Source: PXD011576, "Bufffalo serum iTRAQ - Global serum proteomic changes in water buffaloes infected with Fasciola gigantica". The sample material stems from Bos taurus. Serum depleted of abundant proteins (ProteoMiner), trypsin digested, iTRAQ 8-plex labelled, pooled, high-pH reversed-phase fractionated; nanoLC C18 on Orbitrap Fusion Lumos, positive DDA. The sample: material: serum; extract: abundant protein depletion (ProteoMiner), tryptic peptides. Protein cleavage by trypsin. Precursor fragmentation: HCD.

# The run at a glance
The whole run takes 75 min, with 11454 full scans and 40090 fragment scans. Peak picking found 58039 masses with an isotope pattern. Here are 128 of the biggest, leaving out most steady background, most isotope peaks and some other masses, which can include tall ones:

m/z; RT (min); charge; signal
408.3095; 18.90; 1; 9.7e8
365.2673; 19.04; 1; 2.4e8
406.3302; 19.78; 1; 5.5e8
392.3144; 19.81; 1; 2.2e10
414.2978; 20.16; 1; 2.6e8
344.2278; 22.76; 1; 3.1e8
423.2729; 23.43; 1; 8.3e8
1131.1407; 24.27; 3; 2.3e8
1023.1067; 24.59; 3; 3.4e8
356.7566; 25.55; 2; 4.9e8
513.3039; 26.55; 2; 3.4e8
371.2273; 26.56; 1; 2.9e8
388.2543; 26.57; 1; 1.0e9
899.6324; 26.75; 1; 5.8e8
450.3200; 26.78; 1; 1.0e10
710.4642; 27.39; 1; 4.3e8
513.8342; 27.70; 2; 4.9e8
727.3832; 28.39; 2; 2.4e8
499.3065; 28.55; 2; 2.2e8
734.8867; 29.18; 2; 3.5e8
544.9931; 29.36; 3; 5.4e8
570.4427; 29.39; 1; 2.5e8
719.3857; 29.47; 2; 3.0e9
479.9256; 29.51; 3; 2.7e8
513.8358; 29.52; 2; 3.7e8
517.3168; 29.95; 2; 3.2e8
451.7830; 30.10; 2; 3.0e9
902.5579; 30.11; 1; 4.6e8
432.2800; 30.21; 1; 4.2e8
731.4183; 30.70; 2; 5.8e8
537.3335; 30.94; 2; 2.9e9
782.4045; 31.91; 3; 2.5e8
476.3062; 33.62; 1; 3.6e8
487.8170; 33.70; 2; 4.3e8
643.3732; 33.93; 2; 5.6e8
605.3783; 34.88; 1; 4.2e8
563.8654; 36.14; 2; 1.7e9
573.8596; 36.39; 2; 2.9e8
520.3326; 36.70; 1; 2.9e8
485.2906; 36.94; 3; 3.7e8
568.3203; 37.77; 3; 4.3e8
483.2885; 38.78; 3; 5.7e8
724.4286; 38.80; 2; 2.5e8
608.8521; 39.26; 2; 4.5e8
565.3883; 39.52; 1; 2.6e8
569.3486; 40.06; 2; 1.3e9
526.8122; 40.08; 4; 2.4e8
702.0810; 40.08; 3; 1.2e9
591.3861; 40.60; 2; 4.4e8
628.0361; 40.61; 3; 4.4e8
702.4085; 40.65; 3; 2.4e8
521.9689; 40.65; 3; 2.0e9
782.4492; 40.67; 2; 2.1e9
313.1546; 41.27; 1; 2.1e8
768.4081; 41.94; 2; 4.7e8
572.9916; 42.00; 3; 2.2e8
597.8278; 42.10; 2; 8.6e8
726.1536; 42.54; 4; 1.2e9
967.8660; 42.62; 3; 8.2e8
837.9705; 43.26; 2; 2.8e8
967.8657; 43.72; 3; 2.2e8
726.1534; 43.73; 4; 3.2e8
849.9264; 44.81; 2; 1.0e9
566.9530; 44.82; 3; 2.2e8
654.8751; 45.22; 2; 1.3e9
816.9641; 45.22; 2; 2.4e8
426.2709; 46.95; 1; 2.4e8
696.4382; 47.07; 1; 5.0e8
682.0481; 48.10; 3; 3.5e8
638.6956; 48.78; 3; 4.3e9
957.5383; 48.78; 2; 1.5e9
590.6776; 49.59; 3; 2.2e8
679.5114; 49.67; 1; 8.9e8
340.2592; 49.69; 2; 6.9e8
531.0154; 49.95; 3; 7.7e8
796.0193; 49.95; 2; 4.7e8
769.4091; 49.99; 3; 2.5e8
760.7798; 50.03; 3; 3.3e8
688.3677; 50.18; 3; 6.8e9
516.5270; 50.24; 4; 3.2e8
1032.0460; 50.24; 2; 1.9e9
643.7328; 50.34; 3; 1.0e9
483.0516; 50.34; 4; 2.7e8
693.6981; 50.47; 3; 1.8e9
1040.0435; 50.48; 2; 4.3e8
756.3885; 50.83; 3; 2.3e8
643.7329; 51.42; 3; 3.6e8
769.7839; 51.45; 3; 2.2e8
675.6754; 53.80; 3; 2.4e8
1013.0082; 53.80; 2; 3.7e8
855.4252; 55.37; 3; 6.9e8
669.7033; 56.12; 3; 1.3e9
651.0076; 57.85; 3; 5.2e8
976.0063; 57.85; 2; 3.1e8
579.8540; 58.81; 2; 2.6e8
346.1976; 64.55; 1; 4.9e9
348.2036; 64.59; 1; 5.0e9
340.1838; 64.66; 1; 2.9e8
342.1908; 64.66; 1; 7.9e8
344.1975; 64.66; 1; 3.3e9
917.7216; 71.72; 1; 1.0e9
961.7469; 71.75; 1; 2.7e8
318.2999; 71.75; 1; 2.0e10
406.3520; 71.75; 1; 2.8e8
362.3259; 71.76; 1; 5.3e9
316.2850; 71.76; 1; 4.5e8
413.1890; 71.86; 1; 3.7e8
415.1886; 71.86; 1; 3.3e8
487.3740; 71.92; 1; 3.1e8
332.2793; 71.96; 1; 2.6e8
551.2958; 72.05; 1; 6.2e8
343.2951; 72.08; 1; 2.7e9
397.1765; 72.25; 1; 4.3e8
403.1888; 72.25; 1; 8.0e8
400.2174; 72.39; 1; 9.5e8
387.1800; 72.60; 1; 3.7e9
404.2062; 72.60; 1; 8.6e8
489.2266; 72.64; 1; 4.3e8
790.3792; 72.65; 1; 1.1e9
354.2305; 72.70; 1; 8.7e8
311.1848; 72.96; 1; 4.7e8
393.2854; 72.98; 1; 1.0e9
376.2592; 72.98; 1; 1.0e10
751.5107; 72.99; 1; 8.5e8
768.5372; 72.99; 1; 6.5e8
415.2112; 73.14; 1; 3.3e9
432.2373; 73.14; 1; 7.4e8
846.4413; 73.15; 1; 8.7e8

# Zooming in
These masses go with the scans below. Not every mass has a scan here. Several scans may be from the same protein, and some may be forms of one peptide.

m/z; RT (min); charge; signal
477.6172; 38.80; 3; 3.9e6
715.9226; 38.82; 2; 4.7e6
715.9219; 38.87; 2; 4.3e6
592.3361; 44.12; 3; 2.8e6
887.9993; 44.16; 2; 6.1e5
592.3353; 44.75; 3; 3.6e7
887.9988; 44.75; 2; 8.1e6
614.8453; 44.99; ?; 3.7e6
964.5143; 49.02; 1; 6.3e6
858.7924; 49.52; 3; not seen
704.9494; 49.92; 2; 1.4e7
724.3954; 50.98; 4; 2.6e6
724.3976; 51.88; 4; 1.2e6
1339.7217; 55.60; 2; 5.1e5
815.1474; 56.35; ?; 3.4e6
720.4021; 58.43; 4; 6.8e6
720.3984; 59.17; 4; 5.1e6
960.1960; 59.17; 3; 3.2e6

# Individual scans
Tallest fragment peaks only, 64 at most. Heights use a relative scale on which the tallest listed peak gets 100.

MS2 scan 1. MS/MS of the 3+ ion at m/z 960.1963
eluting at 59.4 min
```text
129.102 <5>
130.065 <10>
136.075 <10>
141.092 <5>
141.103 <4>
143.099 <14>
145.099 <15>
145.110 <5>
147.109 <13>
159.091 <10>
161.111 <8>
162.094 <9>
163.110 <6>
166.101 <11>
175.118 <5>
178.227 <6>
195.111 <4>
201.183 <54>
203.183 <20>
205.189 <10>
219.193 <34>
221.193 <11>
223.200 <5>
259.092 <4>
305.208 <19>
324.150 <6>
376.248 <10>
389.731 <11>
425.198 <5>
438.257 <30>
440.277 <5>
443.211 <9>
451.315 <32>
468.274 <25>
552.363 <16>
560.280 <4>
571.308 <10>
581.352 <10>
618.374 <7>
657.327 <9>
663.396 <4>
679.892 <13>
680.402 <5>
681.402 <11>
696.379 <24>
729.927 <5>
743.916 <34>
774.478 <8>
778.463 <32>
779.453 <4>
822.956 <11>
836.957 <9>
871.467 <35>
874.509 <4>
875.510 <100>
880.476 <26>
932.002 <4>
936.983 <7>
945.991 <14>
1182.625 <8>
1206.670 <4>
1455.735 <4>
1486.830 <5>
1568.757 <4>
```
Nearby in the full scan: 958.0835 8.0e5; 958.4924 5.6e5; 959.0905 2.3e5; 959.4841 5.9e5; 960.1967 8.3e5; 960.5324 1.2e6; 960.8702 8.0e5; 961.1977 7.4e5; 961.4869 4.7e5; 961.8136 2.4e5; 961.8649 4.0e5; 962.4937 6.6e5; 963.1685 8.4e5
Sequences that fit: {"[iTRAQ8plex]-YLDK[iTRAQ8plex]TEQWSMLPPETK[iTRAQ8plex]": "high, 99%"}
Source protein: Complement C4 (C4, P01030, Bos taurus)
Identified fragments: y5 = 875.510, b9-H2O++ = 871.467, b7++ = 743.916, y1 = 451.315, y4 = 778.463, y5++ = 438.257, b9++ = 880.476, b1 = 468.274, b3 = 696.379, cleaved tag = 305.208, y2 = 552.363, b10++ = 945.991, b6++ = 679.892, y3 = 681.402, y4++ = 389.731, immonium Y = 136.075, immonium W = 159.091, b2 = 581.352, b8++ = 836.957, b10-H2O++ = 936.983, int. PPET = 425.198, a1 = 440.277, b7 = 1486.830, y3-H2O = 663.396, int. PP = 195.111, y8 = 1206.670

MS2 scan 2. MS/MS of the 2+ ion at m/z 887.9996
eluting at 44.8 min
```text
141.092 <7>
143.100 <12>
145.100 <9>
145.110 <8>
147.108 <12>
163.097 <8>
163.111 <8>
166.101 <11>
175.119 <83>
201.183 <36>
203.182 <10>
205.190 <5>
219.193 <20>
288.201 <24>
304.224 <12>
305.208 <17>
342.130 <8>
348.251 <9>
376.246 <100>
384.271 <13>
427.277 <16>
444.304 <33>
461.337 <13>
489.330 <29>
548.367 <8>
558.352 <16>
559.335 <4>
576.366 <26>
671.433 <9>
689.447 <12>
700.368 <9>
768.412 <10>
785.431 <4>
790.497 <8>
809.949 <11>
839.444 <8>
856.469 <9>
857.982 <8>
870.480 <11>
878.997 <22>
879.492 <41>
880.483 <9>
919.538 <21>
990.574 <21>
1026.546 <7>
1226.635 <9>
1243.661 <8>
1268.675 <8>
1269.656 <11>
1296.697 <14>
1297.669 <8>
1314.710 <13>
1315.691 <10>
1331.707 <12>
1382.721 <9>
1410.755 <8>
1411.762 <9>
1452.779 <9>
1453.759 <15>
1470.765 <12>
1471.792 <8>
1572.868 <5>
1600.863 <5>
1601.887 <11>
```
Sequences that fit: {"[iTRAQ8plex]-ALSLTEAPEDLRR": "high, 98%"}
Source protein: Complement C4 (C4, P01030, Bos taurus)
Identified fragments: b1 = 376.246, y1 = 175.119, precursor-NH3++ = 879.492, y3 = 444.304, b2 = 489.330, b3 = 576.366, precursor-H2O++ = 878.997, b6 = 919.538, b7 = 990.574, b3-H2O = 558.352, y3-NH3 = 427.277, a2 = 461.337, b4 = 689.447, b10 = 1331.707, y11-NH3 = 1269.656, y6-NH3 = 768.412, b4-H2O = 671.433, y12++ = 700.368, a1 = 348.251, y7 = 856.469, y12-NH3 = 1382.721, y7-NH3 = 839.444, a3 = 548.367, b5 = 790.497, int. PED = 342.130, y11-H2O = 1268.675, b12 = 1600.863, y6 = 785.431, y4 = 559.335

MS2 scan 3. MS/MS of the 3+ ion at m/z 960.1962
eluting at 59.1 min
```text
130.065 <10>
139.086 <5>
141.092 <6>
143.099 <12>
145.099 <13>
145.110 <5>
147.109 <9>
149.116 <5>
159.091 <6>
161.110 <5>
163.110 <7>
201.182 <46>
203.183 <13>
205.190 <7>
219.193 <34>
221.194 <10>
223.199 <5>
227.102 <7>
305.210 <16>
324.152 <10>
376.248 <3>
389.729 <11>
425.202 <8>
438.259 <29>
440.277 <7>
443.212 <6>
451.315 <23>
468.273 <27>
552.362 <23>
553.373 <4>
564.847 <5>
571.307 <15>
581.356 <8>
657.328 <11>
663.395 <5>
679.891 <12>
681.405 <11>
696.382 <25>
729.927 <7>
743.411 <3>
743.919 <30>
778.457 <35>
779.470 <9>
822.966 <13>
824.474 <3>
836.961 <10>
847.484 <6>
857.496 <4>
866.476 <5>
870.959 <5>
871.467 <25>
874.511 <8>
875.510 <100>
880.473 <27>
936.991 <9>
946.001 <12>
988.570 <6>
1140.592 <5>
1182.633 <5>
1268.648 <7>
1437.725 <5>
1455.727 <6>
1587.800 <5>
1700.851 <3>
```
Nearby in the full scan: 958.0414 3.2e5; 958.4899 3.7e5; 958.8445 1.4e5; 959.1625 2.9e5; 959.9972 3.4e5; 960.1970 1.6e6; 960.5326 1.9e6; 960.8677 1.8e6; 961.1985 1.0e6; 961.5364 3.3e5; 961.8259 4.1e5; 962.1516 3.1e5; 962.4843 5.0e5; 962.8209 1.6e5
Same precursor as scan 1 and at about the same time. The peaks in common include that scan's b10++, y1, y2, y3, y4, y4++, y5 and y5++.
Sequences that fit: {"[iTRAQ8plex]-YLDK[iTRAQ8plex]TEQWSMLPPETK[iTRAQ8plex]": "high, 99%"}
Source protein: Complement C4 (C4, P01030, Bos taurus)
Identified fragments: y5 = 875.510, y4 = 778.457, b7++ = 743.919, y5++ = 438.259, b9++ = 880.473, b1 = 468.273, b3 = 696.382, b9-H2O++ = 871.467, y1 = 451.315, y2 = 552.362, cleaved tag = 305.210, b10++ = 946.001, b6++ = 679.891, y3 = 681.405, y4++ = 389.729, b8++ = 836.961, int. PPE = 324.152, b10-H2O++ = 936.991, b2 = 581.356, int. PPET = 425.202, int. PE = 227.102, a1 = 440.277, immonium W = 159.091, y3-H2O = 663.395, b4++ = 564.847, y14-H2O++ = 1140.592, y5-H2O = 857.496

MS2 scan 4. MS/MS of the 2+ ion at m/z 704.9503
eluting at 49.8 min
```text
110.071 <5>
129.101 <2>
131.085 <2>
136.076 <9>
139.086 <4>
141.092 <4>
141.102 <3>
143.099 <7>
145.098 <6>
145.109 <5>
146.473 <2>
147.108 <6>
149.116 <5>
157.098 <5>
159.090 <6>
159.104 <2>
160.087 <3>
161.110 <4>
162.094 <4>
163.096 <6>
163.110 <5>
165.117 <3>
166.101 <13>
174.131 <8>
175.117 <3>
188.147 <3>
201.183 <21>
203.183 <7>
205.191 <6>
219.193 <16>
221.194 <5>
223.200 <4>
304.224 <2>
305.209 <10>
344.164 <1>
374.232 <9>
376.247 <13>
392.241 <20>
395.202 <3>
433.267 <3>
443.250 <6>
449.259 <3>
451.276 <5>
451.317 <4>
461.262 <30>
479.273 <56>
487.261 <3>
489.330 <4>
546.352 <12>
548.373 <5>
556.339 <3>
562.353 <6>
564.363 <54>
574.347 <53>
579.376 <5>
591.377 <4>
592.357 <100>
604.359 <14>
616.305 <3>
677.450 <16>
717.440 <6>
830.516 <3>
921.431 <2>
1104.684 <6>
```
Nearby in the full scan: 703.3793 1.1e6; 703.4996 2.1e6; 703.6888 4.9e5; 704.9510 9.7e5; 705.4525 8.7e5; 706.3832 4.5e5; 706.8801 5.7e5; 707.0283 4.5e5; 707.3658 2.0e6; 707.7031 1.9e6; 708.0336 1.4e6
Sequences that fit: unassigned

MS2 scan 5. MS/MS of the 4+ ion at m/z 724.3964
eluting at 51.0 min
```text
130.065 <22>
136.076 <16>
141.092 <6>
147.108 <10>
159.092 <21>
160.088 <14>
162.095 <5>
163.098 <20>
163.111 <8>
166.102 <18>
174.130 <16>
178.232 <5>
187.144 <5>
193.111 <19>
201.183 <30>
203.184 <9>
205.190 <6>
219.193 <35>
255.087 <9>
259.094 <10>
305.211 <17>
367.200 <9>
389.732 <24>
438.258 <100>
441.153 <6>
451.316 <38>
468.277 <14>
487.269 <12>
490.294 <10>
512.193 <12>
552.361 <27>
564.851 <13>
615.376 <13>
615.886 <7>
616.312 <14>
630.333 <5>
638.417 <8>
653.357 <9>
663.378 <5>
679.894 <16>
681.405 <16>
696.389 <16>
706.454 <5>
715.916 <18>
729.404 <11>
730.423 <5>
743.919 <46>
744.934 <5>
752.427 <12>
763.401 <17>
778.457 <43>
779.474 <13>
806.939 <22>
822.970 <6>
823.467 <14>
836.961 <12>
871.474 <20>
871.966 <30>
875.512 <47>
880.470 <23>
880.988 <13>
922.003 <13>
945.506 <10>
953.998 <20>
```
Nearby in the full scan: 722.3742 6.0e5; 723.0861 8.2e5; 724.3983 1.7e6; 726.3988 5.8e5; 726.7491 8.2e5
Compared with scan 1, the neutral mass is about 15.99 Da heavier. The peaks in common include that scan's b9++, y1, y2, y3, y4, y4++, y5 and y5++. Moved by the same mass, divided by the ion's charge: scan 1's b10++ to 953.998.
Sequences that fit: {"[iTRAQ8plex]-YLDK[iTRAQ8plex]TEQWSM[Oxidation]LPPETK[iTRAQ8plex]": "high, 99%"}
Source protein: Complement C4 (C4, P01030, Bos taurus)
Identified fragments: y5++ = 438.258, y5 = 875.512, b7++ = 743.919, y4 = 778.457, y1 = 451.316, b9-NH3++ = 871.966, y2 = 552.361, y4++ = 389.732, b9++ = 880.470, immonium W = 159.092, b10++ = 953.998, b9-H2O++ = 871.474, cleaved tag = 305.211, y3 = 681.405, b3 = 696.389, b6++ = 679.894, immonium Y = 136.076, b1 = 468.277, b4++ = 564.851, b5++ = 615.376, b8++ = 836.961

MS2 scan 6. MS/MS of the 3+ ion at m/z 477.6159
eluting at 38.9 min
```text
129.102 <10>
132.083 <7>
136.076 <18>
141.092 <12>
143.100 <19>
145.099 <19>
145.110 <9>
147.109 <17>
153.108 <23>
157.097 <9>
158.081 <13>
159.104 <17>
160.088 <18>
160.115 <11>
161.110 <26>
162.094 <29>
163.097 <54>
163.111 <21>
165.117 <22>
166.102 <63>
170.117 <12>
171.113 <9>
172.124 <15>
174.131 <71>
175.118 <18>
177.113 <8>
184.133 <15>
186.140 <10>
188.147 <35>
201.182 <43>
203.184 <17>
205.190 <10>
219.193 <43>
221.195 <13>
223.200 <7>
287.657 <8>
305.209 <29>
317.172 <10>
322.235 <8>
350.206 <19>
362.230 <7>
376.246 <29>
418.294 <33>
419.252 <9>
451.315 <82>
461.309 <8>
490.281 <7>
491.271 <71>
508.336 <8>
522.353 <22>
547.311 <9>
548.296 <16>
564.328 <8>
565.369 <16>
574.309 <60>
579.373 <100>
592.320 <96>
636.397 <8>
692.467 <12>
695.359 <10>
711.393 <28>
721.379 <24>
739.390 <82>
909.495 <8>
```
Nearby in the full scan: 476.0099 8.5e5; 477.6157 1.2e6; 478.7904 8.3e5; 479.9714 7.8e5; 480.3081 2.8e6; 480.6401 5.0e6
Sequences that fit: {"[iTRAQ8plex]-AN[Deamidated]TFLGAK[iTRAQ8plex]": "high, 99%"}
Source protein: Complement C4 (C4, P01030, Bos taurus)
Identified fragments: y3 = 579.373, b3 = 592.320, y1 = 451.315, b4 = 739.390, b2 = 491.271, b3-H2O = 574.309, cleaved tag = 305.209, b1 = 376.246, a4 = 711.393, b4-H2O = 721.379, y2 = 522.353, y4 = 692.467, b6 = 909.495, a3 = 564.328

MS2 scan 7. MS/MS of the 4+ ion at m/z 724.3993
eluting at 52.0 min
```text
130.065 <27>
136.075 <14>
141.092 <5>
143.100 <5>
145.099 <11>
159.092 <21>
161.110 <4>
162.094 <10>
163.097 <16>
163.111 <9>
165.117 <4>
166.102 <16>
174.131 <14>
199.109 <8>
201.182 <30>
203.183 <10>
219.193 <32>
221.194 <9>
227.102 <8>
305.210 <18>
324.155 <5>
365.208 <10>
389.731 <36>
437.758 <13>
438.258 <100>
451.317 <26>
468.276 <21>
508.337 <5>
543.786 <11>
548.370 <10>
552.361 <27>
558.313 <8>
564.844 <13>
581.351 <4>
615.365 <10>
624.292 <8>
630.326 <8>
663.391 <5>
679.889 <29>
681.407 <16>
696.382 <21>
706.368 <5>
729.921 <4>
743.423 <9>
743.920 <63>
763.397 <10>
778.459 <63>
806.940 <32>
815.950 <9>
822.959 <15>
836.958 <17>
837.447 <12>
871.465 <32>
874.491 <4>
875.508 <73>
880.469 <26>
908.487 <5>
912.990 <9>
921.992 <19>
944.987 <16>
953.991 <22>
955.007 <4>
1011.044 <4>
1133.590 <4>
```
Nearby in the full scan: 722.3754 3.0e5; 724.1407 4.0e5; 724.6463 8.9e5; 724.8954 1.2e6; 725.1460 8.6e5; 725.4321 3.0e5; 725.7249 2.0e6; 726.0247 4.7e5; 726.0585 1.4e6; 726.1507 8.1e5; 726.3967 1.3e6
Same precursor as scan 5. Recurring here: scan 5's b10++, y1, y2, y3, y4, y4++, y5 and y5++.
Sequences that fit: {"[iTRAQ8plex]-YLDK[iTRAQ8plex]TEQWSM[Oxidation]LPPETK[iTRAQ8plex]": "high, 99%"}
Source protein: Complement C4 (C4, P01030, Bos taurus)
Identified fragments: y5++ = 438.258, y5 = 875.508, y4 = 778.459, b7++ = 743.920, y4++ = 389.731, b9-H2O++ = 871.465, b6++ = 679.889, y2 = 552.361, b9++ = 880.469, y1 = 451.317, b10++ = 953.991, immonium W = 159.092, b1 = 468.276, b3 = 696.382, cleaved tag = 305.210, b8++ = 836.958, b10-H2O++ = 944.987, y3 = 681.407, immonium Y = 136.075, b4++ = 564.844, b5++ = 615.365, int. PE = 227.102, int. PPE = 324.155, y3-H2O = 663.391, b2 = 581.351

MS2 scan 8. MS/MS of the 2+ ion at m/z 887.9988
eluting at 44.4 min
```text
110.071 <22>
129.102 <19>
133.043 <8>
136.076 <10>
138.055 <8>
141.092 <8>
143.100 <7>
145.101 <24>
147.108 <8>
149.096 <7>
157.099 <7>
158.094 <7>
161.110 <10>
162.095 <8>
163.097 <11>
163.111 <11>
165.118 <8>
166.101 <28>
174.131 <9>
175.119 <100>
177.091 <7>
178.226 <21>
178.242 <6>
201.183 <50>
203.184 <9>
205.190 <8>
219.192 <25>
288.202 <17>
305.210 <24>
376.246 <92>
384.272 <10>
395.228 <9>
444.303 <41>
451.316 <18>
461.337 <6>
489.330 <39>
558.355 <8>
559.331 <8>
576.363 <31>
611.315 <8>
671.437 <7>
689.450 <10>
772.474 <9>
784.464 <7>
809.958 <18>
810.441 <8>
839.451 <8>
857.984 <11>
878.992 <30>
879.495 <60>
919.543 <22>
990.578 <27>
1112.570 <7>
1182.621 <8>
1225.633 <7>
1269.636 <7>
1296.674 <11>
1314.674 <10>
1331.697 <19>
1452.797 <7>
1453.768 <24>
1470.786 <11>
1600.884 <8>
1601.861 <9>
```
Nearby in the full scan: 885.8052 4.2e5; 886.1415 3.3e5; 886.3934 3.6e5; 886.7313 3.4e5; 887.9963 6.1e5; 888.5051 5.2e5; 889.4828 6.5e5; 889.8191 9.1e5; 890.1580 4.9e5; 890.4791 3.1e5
Same precursor as scan 2 and at about the same time. Shared peaks include scan 2's b4, b6, b7, b10, b12, y1, y3 and y4.
Sequences that fit: {"[iTRAQ8plex]-ALSLTEAPEDLRR": "high, 99%"}
Source protein: Complement C4 (C4, P01030, Bos taurus)
Identified fragments: y1 = 175.119, b1 = 376.246, precursor-NH3++ = 879.495, y3 = 444.303, b2 = 489.330, b3 = 576.363, precursor-H2O++ = 878.992, b7 = 990.578, b6 = 919.543, b10 = 1331.697, b4 = 689.450, b3-H2O = 558.355, y4 = 559.331, b12 = 1600.884, y10-NH3 = 1182.621, int. PEDLR = 611.315, y11-NH3 = 1269.636, b4-H2O = 671.437, y1-NH3 = 158.094, a2 = 461.337

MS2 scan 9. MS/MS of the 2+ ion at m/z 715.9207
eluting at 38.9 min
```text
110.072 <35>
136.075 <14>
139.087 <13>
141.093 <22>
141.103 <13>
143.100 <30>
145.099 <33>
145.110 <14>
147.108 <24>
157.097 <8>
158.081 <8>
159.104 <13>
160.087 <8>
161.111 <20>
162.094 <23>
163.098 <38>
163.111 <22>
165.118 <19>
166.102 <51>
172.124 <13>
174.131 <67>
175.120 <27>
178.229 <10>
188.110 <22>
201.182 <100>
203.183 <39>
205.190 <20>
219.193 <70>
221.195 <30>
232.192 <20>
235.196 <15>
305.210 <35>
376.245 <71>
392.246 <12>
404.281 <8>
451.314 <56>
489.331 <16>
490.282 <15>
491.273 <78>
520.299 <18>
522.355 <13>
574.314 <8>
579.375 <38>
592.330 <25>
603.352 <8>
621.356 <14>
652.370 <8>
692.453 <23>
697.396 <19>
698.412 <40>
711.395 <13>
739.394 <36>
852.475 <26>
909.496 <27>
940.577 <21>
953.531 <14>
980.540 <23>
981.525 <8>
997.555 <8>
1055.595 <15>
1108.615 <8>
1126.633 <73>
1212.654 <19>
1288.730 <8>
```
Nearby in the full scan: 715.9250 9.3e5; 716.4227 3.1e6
Same neutral mass as scan 6, at another charge and at about the same time. The peaks in common include that scan's b2, b3, b4, b6, y1, y2, y3 and y4.
Sequences that fit: {"[iTRAQ8plex]-AN[Deamidated]TFLGAK[iTRAQ8plex]": "high, 99%"}
Source protein: Complement C4 (C4, P01030, Bos taurus)
Identified fragments: b2 = 491.273, b1 = 376.245, y1 = 451.314, y3 = 579.375, b4 = 739.394, cleaved tag = 305.210, b6 = 909.496, b5 = 852.475, b3 = 592.330, y4 = 692.453, b7 = 980.540, y6 = 940.577, y7 = 1055.595, a4 = 711.395, y2 = 522.355, b3-H2O = 574.314

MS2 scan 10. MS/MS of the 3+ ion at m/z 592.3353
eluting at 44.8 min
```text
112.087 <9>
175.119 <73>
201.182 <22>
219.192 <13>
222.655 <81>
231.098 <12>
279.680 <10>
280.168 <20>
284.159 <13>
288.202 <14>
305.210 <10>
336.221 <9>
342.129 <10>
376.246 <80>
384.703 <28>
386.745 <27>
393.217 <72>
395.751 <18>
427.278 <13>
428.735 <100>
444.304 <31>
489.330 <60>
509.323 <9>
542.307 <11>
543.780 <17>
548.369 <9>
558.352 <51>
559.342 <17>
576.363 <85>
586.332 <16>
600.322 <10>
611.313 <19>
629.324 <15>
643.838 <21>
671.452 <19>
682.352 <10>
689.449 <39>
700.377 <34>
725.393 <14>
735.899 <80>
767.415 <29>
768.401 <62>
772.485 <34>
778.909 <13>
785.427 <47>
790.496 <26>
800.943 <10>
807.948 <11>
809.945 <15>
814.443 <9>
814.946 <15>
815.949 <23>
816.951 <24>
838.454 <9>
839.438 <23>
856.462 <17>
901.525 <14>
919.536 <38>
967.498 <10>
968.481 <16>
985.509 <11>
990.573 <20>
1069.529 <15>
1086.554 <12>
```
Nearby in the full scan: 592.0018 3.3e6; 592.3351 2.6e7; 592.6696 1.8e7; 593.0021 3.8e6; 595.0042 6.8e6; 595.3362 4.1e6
The same neutral mass as scan 2, in a different charge state and at about the same time. Recurring here: scan 2's b5, b6, b7, y1, y3, y6, y7 and y12++.
Sequences that fit: {"[iTRAQ8plex]-ALSLTEAPEDLRR": "high, 99%"}
Source protein: Complement C4 (C4, P01030, Bos taurus)
Identified fragments: y7++ = 428.735, b3 = 576.363, y3++ = 222.655, b1 = 376.246, y1 = 175.119, y6++ = 393.217, y6-NH3 = 768.401, b2 = 489.330, b3-H2O = 558.352, y6 = 785.427, b4 = 689.449, b6 = 919.536, b5-H2O = 772.485, y12++ = 700.377, y3 = 444.304, y6-H2O = 767.415, y6-NH3++ = 384.703, b5 = 790.496, y7-NH3 = 839.438, y11++ = 643.838, y4++ = 280.168, b7 = 990.573, int. PEDLR = 611.313, y7 = 856.462, y9++ = 543.780, precursor-H2O+++ = 586.332, y8-NH3 = 968.481, y9-NH3 = 1069.529, b6-H2O = 901.525, y3-NH3 = 427.278, int. TE = 231.098, y9 = 1086.554, y4-NH3 = 542.307, y8 = 985.509, cleaved tag = 305.210, y10++ = 600.322, int. PED = 342.129, y8-H2O = 967.498, b12++ = 800.943, a3 = 548.369, y7-H2O = 838.454, immonium R-NH3 = 112.087

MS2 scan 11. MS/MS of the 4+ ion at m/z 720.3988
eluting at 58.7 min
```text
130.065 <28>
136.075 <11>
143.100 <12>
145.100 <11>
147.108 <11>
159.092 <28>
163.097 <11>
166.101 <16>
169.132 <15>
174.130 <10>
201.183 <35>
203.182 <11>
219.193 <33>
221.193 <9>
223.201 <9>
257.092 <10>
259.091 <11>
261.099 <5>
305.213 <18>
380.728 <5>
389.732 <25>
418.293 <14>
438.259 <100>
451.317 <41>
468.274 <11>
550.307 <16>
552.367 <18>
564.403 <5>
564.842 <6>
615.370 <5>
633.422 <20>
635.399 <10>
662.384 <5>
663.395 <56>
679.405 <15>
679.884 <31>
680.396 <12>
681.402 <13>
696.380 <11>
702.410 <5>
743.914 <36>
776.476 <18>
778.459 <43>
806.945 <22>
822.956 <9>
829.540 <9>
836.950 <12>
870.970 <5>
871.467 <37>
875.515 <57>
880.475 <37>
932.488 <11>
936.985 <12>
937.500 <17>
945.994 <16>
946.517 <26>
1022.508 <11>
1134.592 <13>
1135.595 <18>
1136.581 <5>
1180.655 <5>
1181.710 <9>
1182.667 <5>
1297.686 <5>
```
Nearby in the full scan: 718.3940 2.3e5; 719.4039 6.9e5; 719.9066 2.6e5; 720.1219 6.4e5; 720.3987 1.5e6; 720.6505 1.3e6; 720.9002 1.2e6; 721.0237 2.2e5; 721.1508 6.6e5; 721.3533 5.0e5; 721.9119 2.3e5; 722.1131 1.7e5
The same neutral mass as scan 3, at another charge and at about the same time. Shared peaks include scan 3's b10++, y1, y2, y3, y4, y4++, y5 and y5++.
Sequences that fit: {"[iTRAQ8plex]-YLDK[iTRAQ8plex]TEQWSMLPPETK[iTRAQ8plex]": "high, 99%"}
Source protein: Complement C4 (C4, P01030, Bos taurus)
Identified fragments: y5++ = 438.259, y5 = 875.515, y3-H2O = 663.395, y4 = 778.459, y1 = 451.317, b9-H2O++ = 871.467, b9++ = 880.475, b7++ = 743.914, b6++ = 679.884, immonium W = 159.092, y4++ = 389.732, cleaved tag = 305.213, y2 = 552.367, b10-NH3++ = 937.500, b10++ = 945.994, y3 = 681.402, b8++ = 836.950, b10-H2O++ = 936.985, immonium Y = 136.075, b1 = 468.274, b3 = 696.380, b4++ = 564.842, b5++ = 615.370, y4-H2O++ = 380.728

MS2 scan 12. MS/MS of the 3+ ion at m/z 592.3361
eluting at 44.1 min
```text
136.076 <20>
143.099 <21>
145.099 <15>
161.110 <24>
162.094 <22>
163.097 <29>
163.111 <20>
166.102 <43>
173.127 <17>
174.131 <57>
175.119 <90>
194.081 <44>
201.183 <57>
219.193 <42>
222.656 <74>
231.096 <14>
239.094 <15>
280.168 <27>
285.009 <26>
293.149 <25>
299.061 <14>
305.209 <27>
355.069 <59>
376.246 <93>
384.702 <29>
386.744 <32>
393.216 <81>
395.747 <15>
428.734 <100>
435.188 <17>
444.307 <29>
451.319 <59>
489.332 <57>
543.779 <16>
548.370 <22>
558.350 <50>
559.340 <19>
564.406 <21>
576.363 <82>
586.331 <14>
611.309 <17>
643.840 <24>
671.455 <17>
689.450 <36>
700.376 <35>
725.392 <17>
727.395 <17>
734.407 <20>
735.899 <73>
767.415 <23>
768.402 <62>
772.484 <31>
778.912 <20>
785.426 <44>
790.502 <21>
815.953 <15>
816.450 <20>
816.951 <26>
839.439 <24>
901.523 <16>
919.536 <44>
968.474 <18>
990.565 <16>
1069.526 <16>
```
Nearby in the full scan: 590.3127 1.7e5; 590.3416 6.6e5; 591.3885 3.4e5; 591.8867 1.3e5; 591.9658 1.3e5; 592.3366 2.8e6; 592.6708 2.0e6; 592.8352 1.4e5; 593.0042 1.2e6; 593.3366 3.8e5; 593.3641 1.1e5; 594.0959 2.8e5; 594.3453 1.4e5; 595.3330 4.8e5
Same neutral mass as scan 2, at another charge. The peaks in common include that scan's b5, b6, b7, y1, y3, y4, y6 and y12++.
Sequences that fit: {"[iTRAQ8plex]-ALSLTEAPEDLRR": "high, 99%"}
Source protein: Complement C4 (C4, P01030, Bos taurus)
Identified fragments: y7++ = 428.734, b1 = 376.246, y1 = 175.119, b3 = 576.363, y6++ = 393.216, y3++ = 222.656, y6-NH3 = 768.402, b2 = 489.332, b3-H2O = 558.350, b6 = 919.536, y6 = 785.426, b4 = 689.450, y12++ = 700.376, b5-H2O = 772.484, y3 = 444.307, y6-NH3++ = 384.702, y4++ = 280.168, y7-NH3 = 839.439, y11++ = 643.840, y6-H2O = 767.415, a3 = 548.370, b5 = 790.502, y4 = 559.340, y8-NH3 = 968.474, int. PEDLR = 611.309, b7 = 990.565, y9-NH3 = 1069.526, y9++ = 543.779, b6-H2O = 901.523, precursor-H2O+++ = 586.331, int. TE = 231.096

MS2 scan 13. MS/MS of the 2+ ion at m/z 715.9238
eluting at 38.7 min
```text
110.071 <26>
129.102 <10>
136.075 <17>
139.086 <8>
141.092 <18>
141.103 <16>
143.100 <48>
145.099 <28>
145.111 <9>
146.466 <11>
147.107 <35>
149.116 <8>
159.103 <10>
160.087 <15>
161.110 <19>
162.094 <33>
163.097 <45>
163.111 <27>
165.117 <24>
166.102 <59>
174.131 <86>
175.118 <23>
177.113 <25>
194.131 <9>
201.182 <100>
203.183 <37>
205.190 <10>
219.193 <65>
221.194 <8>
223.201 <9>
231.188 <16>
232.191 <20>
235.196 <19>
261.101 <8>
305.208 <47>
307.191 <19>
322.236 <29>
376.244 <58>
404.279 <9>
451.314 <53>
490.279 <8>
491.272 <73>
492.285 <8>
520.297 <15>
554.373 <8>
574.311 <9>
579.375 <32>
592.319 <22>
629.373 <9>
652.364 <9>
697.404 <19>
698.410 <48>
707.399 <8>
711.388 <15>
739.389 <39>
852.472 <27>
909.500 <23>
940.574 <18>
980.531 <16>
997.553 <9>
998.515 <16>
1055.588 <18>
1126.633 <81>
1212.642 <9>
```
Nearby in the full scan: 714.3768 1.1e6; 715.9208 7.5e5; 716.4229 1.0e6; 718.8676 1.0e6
The same precursor as scan 9 and at about the same time. Recurring here: that scan's b4, b5, b6, b7, y1, y3, y6 and y7.
Sequences that fit: {"[iTRAQ8plex]-AN[Deamidated]TFLGAK[iTRAQ8plex]": "high, 99%"}
Source protein: Complement C4 (C4, P01030, Bos taurus)
Identified fragments: b2 = 491.272, b1 = 376.244, y1 = 451.314, cleaved tag = 305.208, b4 = 739.389, y3 = 579.375, b5 = 852.472, b6 = 909.500, b3 = 592.319, y7 = 1055.588, y6 = 940.574, b7 = 980.531, b3-H2O = 574.311, precursor-NH3++ = 707.399

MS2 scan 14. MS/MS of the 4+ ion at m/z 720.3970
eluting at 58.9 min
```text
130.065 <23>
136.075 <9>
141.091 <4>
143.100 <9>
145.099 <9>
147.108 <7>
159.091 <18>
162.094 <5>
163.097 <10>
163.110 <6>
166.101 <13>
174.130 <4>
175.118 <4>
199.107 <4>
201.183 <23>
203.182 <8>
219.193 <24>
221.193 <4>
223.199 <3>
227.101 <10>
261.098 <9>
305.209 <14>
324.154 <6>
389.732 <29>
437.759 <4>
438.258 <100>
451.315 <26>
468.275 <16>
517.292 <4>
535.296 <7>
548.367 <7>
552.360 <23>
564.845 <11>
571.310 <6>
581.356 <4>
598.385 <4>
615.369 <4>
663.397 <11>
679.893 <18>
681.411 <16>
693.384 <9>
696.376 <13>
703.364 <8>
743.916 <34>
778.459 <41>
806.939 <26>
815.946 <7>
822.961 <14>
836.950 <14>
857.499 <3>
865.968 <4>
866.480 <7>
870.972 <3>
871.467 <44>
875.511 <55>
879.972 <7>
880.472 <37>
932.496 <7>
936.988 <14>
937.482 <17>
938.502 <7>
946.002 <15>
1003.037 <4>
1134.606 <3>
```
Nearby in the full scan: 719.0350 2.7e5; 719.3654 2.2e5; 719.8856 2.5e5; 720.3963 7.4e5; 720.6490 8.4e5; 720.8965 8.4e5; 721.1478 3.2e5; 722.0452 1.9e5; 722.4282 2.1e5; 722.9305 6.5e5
Same precursor as scan 11 and at about the same time. Recurring here: that scan's b10++, y1, y2, y3, y4, y4++, y5 and y5++.
Sequences that fit: {"[iTRAQ8plex]-YLDK[iTRAQ8plex]TEQWSMLPPETK[iTRAQ8plex]": "high, 99%"}
Source protein: Complement C4 (C4, P01030, Bos taurus)
Identified fragments: y5++ = 438.258, y5 = 875.511, b9-H2O++ = 871.467, y4 = 778.459, b9++ = 880.472, b7++ = 743.916, y4++ = 389.732, y1 = 451.315, y2 = 552.360, immonium W = 159.091, b6++ = 679.893, b10-NH3++ = 937.482, b1 = 468.275, y3 = 681.411, b10++ = 946.002, b8++ = 836.950, cleaved tag = 305.209, b10-H2O++ = 936.988, b3 = 696.376, b4++ = 564.845, y3-H2O = 663.397, int. PE = 227.101, immonium Y = 136.075, int. PPE = 324.154, b2 = 581.356, b5++ = 615.369, int. PE-CO = 199.107, y5-H2O = 857.499

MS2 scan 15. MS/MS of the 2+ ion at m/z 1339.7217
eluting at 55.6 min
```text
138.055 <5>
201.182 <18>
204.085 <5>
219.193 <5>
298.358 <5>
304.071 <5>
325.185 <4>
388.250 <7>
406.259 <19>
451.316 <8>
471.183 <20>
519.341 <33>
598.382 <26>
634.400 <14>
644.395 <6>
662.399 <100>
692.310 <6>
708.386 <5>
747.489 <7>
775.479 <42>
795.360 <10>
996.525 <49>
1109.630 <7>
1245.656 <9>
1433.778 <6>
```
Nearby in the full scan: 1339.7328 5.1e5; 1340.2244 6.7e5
Sequences that fit: {"[iTRAQ8plex]-TLE[Methyl]IPGNSDPNIIPEGDFK[iTRAQ8plex]": "fairly high, 90%"}
Source protein: Complement C4 (C4, P01030, Bos taurus)
Identified fragments: b3 = 662.399, y6 = 996.525, b4 = 775.479, b2 = 519.341, y2 = 598.382, int. PGNSD = 471.183, b1 = 406.259, a3 = 634.400, b9 = 1245.656, y1 = 451.316, a4 = 747.489, y10 = 1433.778, b3-H2O = 644.395, y10-H2O++ = 708.386, int. PNI = 325.185

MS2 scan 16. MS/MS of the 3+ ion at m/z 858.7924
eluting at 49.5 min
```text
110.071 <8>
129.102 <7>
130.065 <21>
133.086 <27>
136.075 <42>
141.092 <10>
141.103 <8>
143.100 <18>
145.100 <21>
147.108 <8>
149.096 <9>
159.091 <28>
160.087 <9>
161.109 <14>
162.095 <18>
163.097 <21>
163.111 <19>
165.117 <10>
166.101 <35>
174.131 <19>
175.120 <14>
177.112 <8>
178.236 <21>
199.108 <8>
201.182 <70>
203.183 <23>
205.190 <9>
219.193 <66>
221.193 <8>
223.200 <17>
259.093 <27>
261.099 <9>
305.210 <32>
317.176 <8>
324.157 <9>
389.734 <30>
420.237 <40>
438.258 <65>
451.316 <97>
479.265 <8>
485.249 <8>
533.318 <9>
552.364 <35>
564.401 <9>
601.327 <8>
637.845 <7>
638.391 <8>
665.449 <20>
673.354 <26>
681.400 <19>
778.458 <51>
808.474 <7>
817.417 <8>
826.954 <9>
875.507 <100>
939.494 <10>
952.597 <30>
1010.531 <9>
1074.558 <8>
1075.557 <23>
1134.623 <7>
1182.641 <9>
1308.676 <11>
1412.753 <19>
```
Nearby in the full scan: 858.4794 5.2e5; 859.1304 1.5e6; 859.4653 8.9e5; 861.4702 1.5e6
Compared with scan 14, the neutral mass is about 304.20 Da lighter. The peaks in common include that scan's y1, y2, y3, y4, y4++, y5 and y5++.
Sequences that fit: {"YLDK[iTRAQ8plex]TEQWSMLPPETK[iTRAQ8plex]": "fairly high, 90%"}
Source protein: Complement C4 (C4, P01030, Bos taurus)
Identified fragments: y5 = 875.507, y1 = 451.316, y5++ = 438.258, y4 = 778.458, immonium Y = 136.075, y2 = 552.364, cleaved tag = 305.210, y4++ = 389.734, immonium W = 159.091, y3 = 681.400, b7 = 1182.641

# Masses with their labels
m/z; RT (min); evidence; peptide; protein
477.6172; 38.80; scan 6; [iTRAQ8plex]-AN[Deamidated]TFLGAK[iTRAQ8plex]; C4
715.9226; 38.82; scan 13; [iTRAQ8plex]-AN[Deamidated]TFLGAK[iTRAQ8plex]; C4
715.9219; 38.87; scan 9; [iTRAQ8plex]-AN[Deamidated]TFLGAK[iTRAQ8plex]; C4
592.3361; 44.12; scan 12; [iTRAQ8plex]-ALSLTEAPEDLRR; C4
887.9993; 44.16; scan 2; [iTRAQ8plex]-ALSLTEAPEDLRR; C4
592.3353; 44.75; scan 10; [iTRAQ8plex]-ALSLTEAPEDLRR; C4
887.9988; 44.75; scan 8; [iTRAQ8plex]-ALSLTEAPEDLRR; C4
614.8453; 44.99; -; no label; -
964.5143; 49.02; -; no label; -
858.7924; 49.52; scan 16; YLDK[iTRAQ8plex]TEQWSMLPPETK[iTRAQ8plex]; C4
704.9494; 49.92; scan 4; no label; -
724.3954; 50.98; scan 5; [iTRAQ8plex]-YLDK[iTRAQ8plex]TEQWSM[Oxidation]LPPETK[iTRAQ8plex]; C4
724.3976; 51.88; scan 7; [iTRAQ8plex]-YLDK[iTRAQ8plex]TEQWSM[Oxidation]LPPETK[iTRAQ8plex]; C4
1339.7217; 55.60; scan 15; [iTRAQ8plex]-TLE[Methyl]IPGNSDPNIIPEGDFK[iTRAQ8plex]; C4
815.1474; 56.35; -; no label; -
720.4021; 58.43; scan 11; [iTRAQ8plex]-YLDK[iTRAQ8plex]TEQWSMLPPETK[iTRAQ8plex]; C4
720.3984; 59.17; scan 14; [iTRAQ8plex]-YLDK[iTRAQ8plex]TEQWSMLPPETK[iTRAQ8plex]; C4
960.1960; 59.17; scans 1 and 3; [iTRAQ8plex]-YLDK[iTRAQ8plex]TEQWSMLPPETK[iTRAQ8plex]; C4

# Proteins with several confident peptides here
- Scans 1, 2, 3, 5, 6, 7, 8, 9, 10, 11, 12, 13, 14, 15 and 16: 4 peptides of Complement C4 (C4, P01030, Bos taurus). These scans cover residues 955-973, 1025-1040, 1172-1179 and 1196-1208 of its 1741 residues.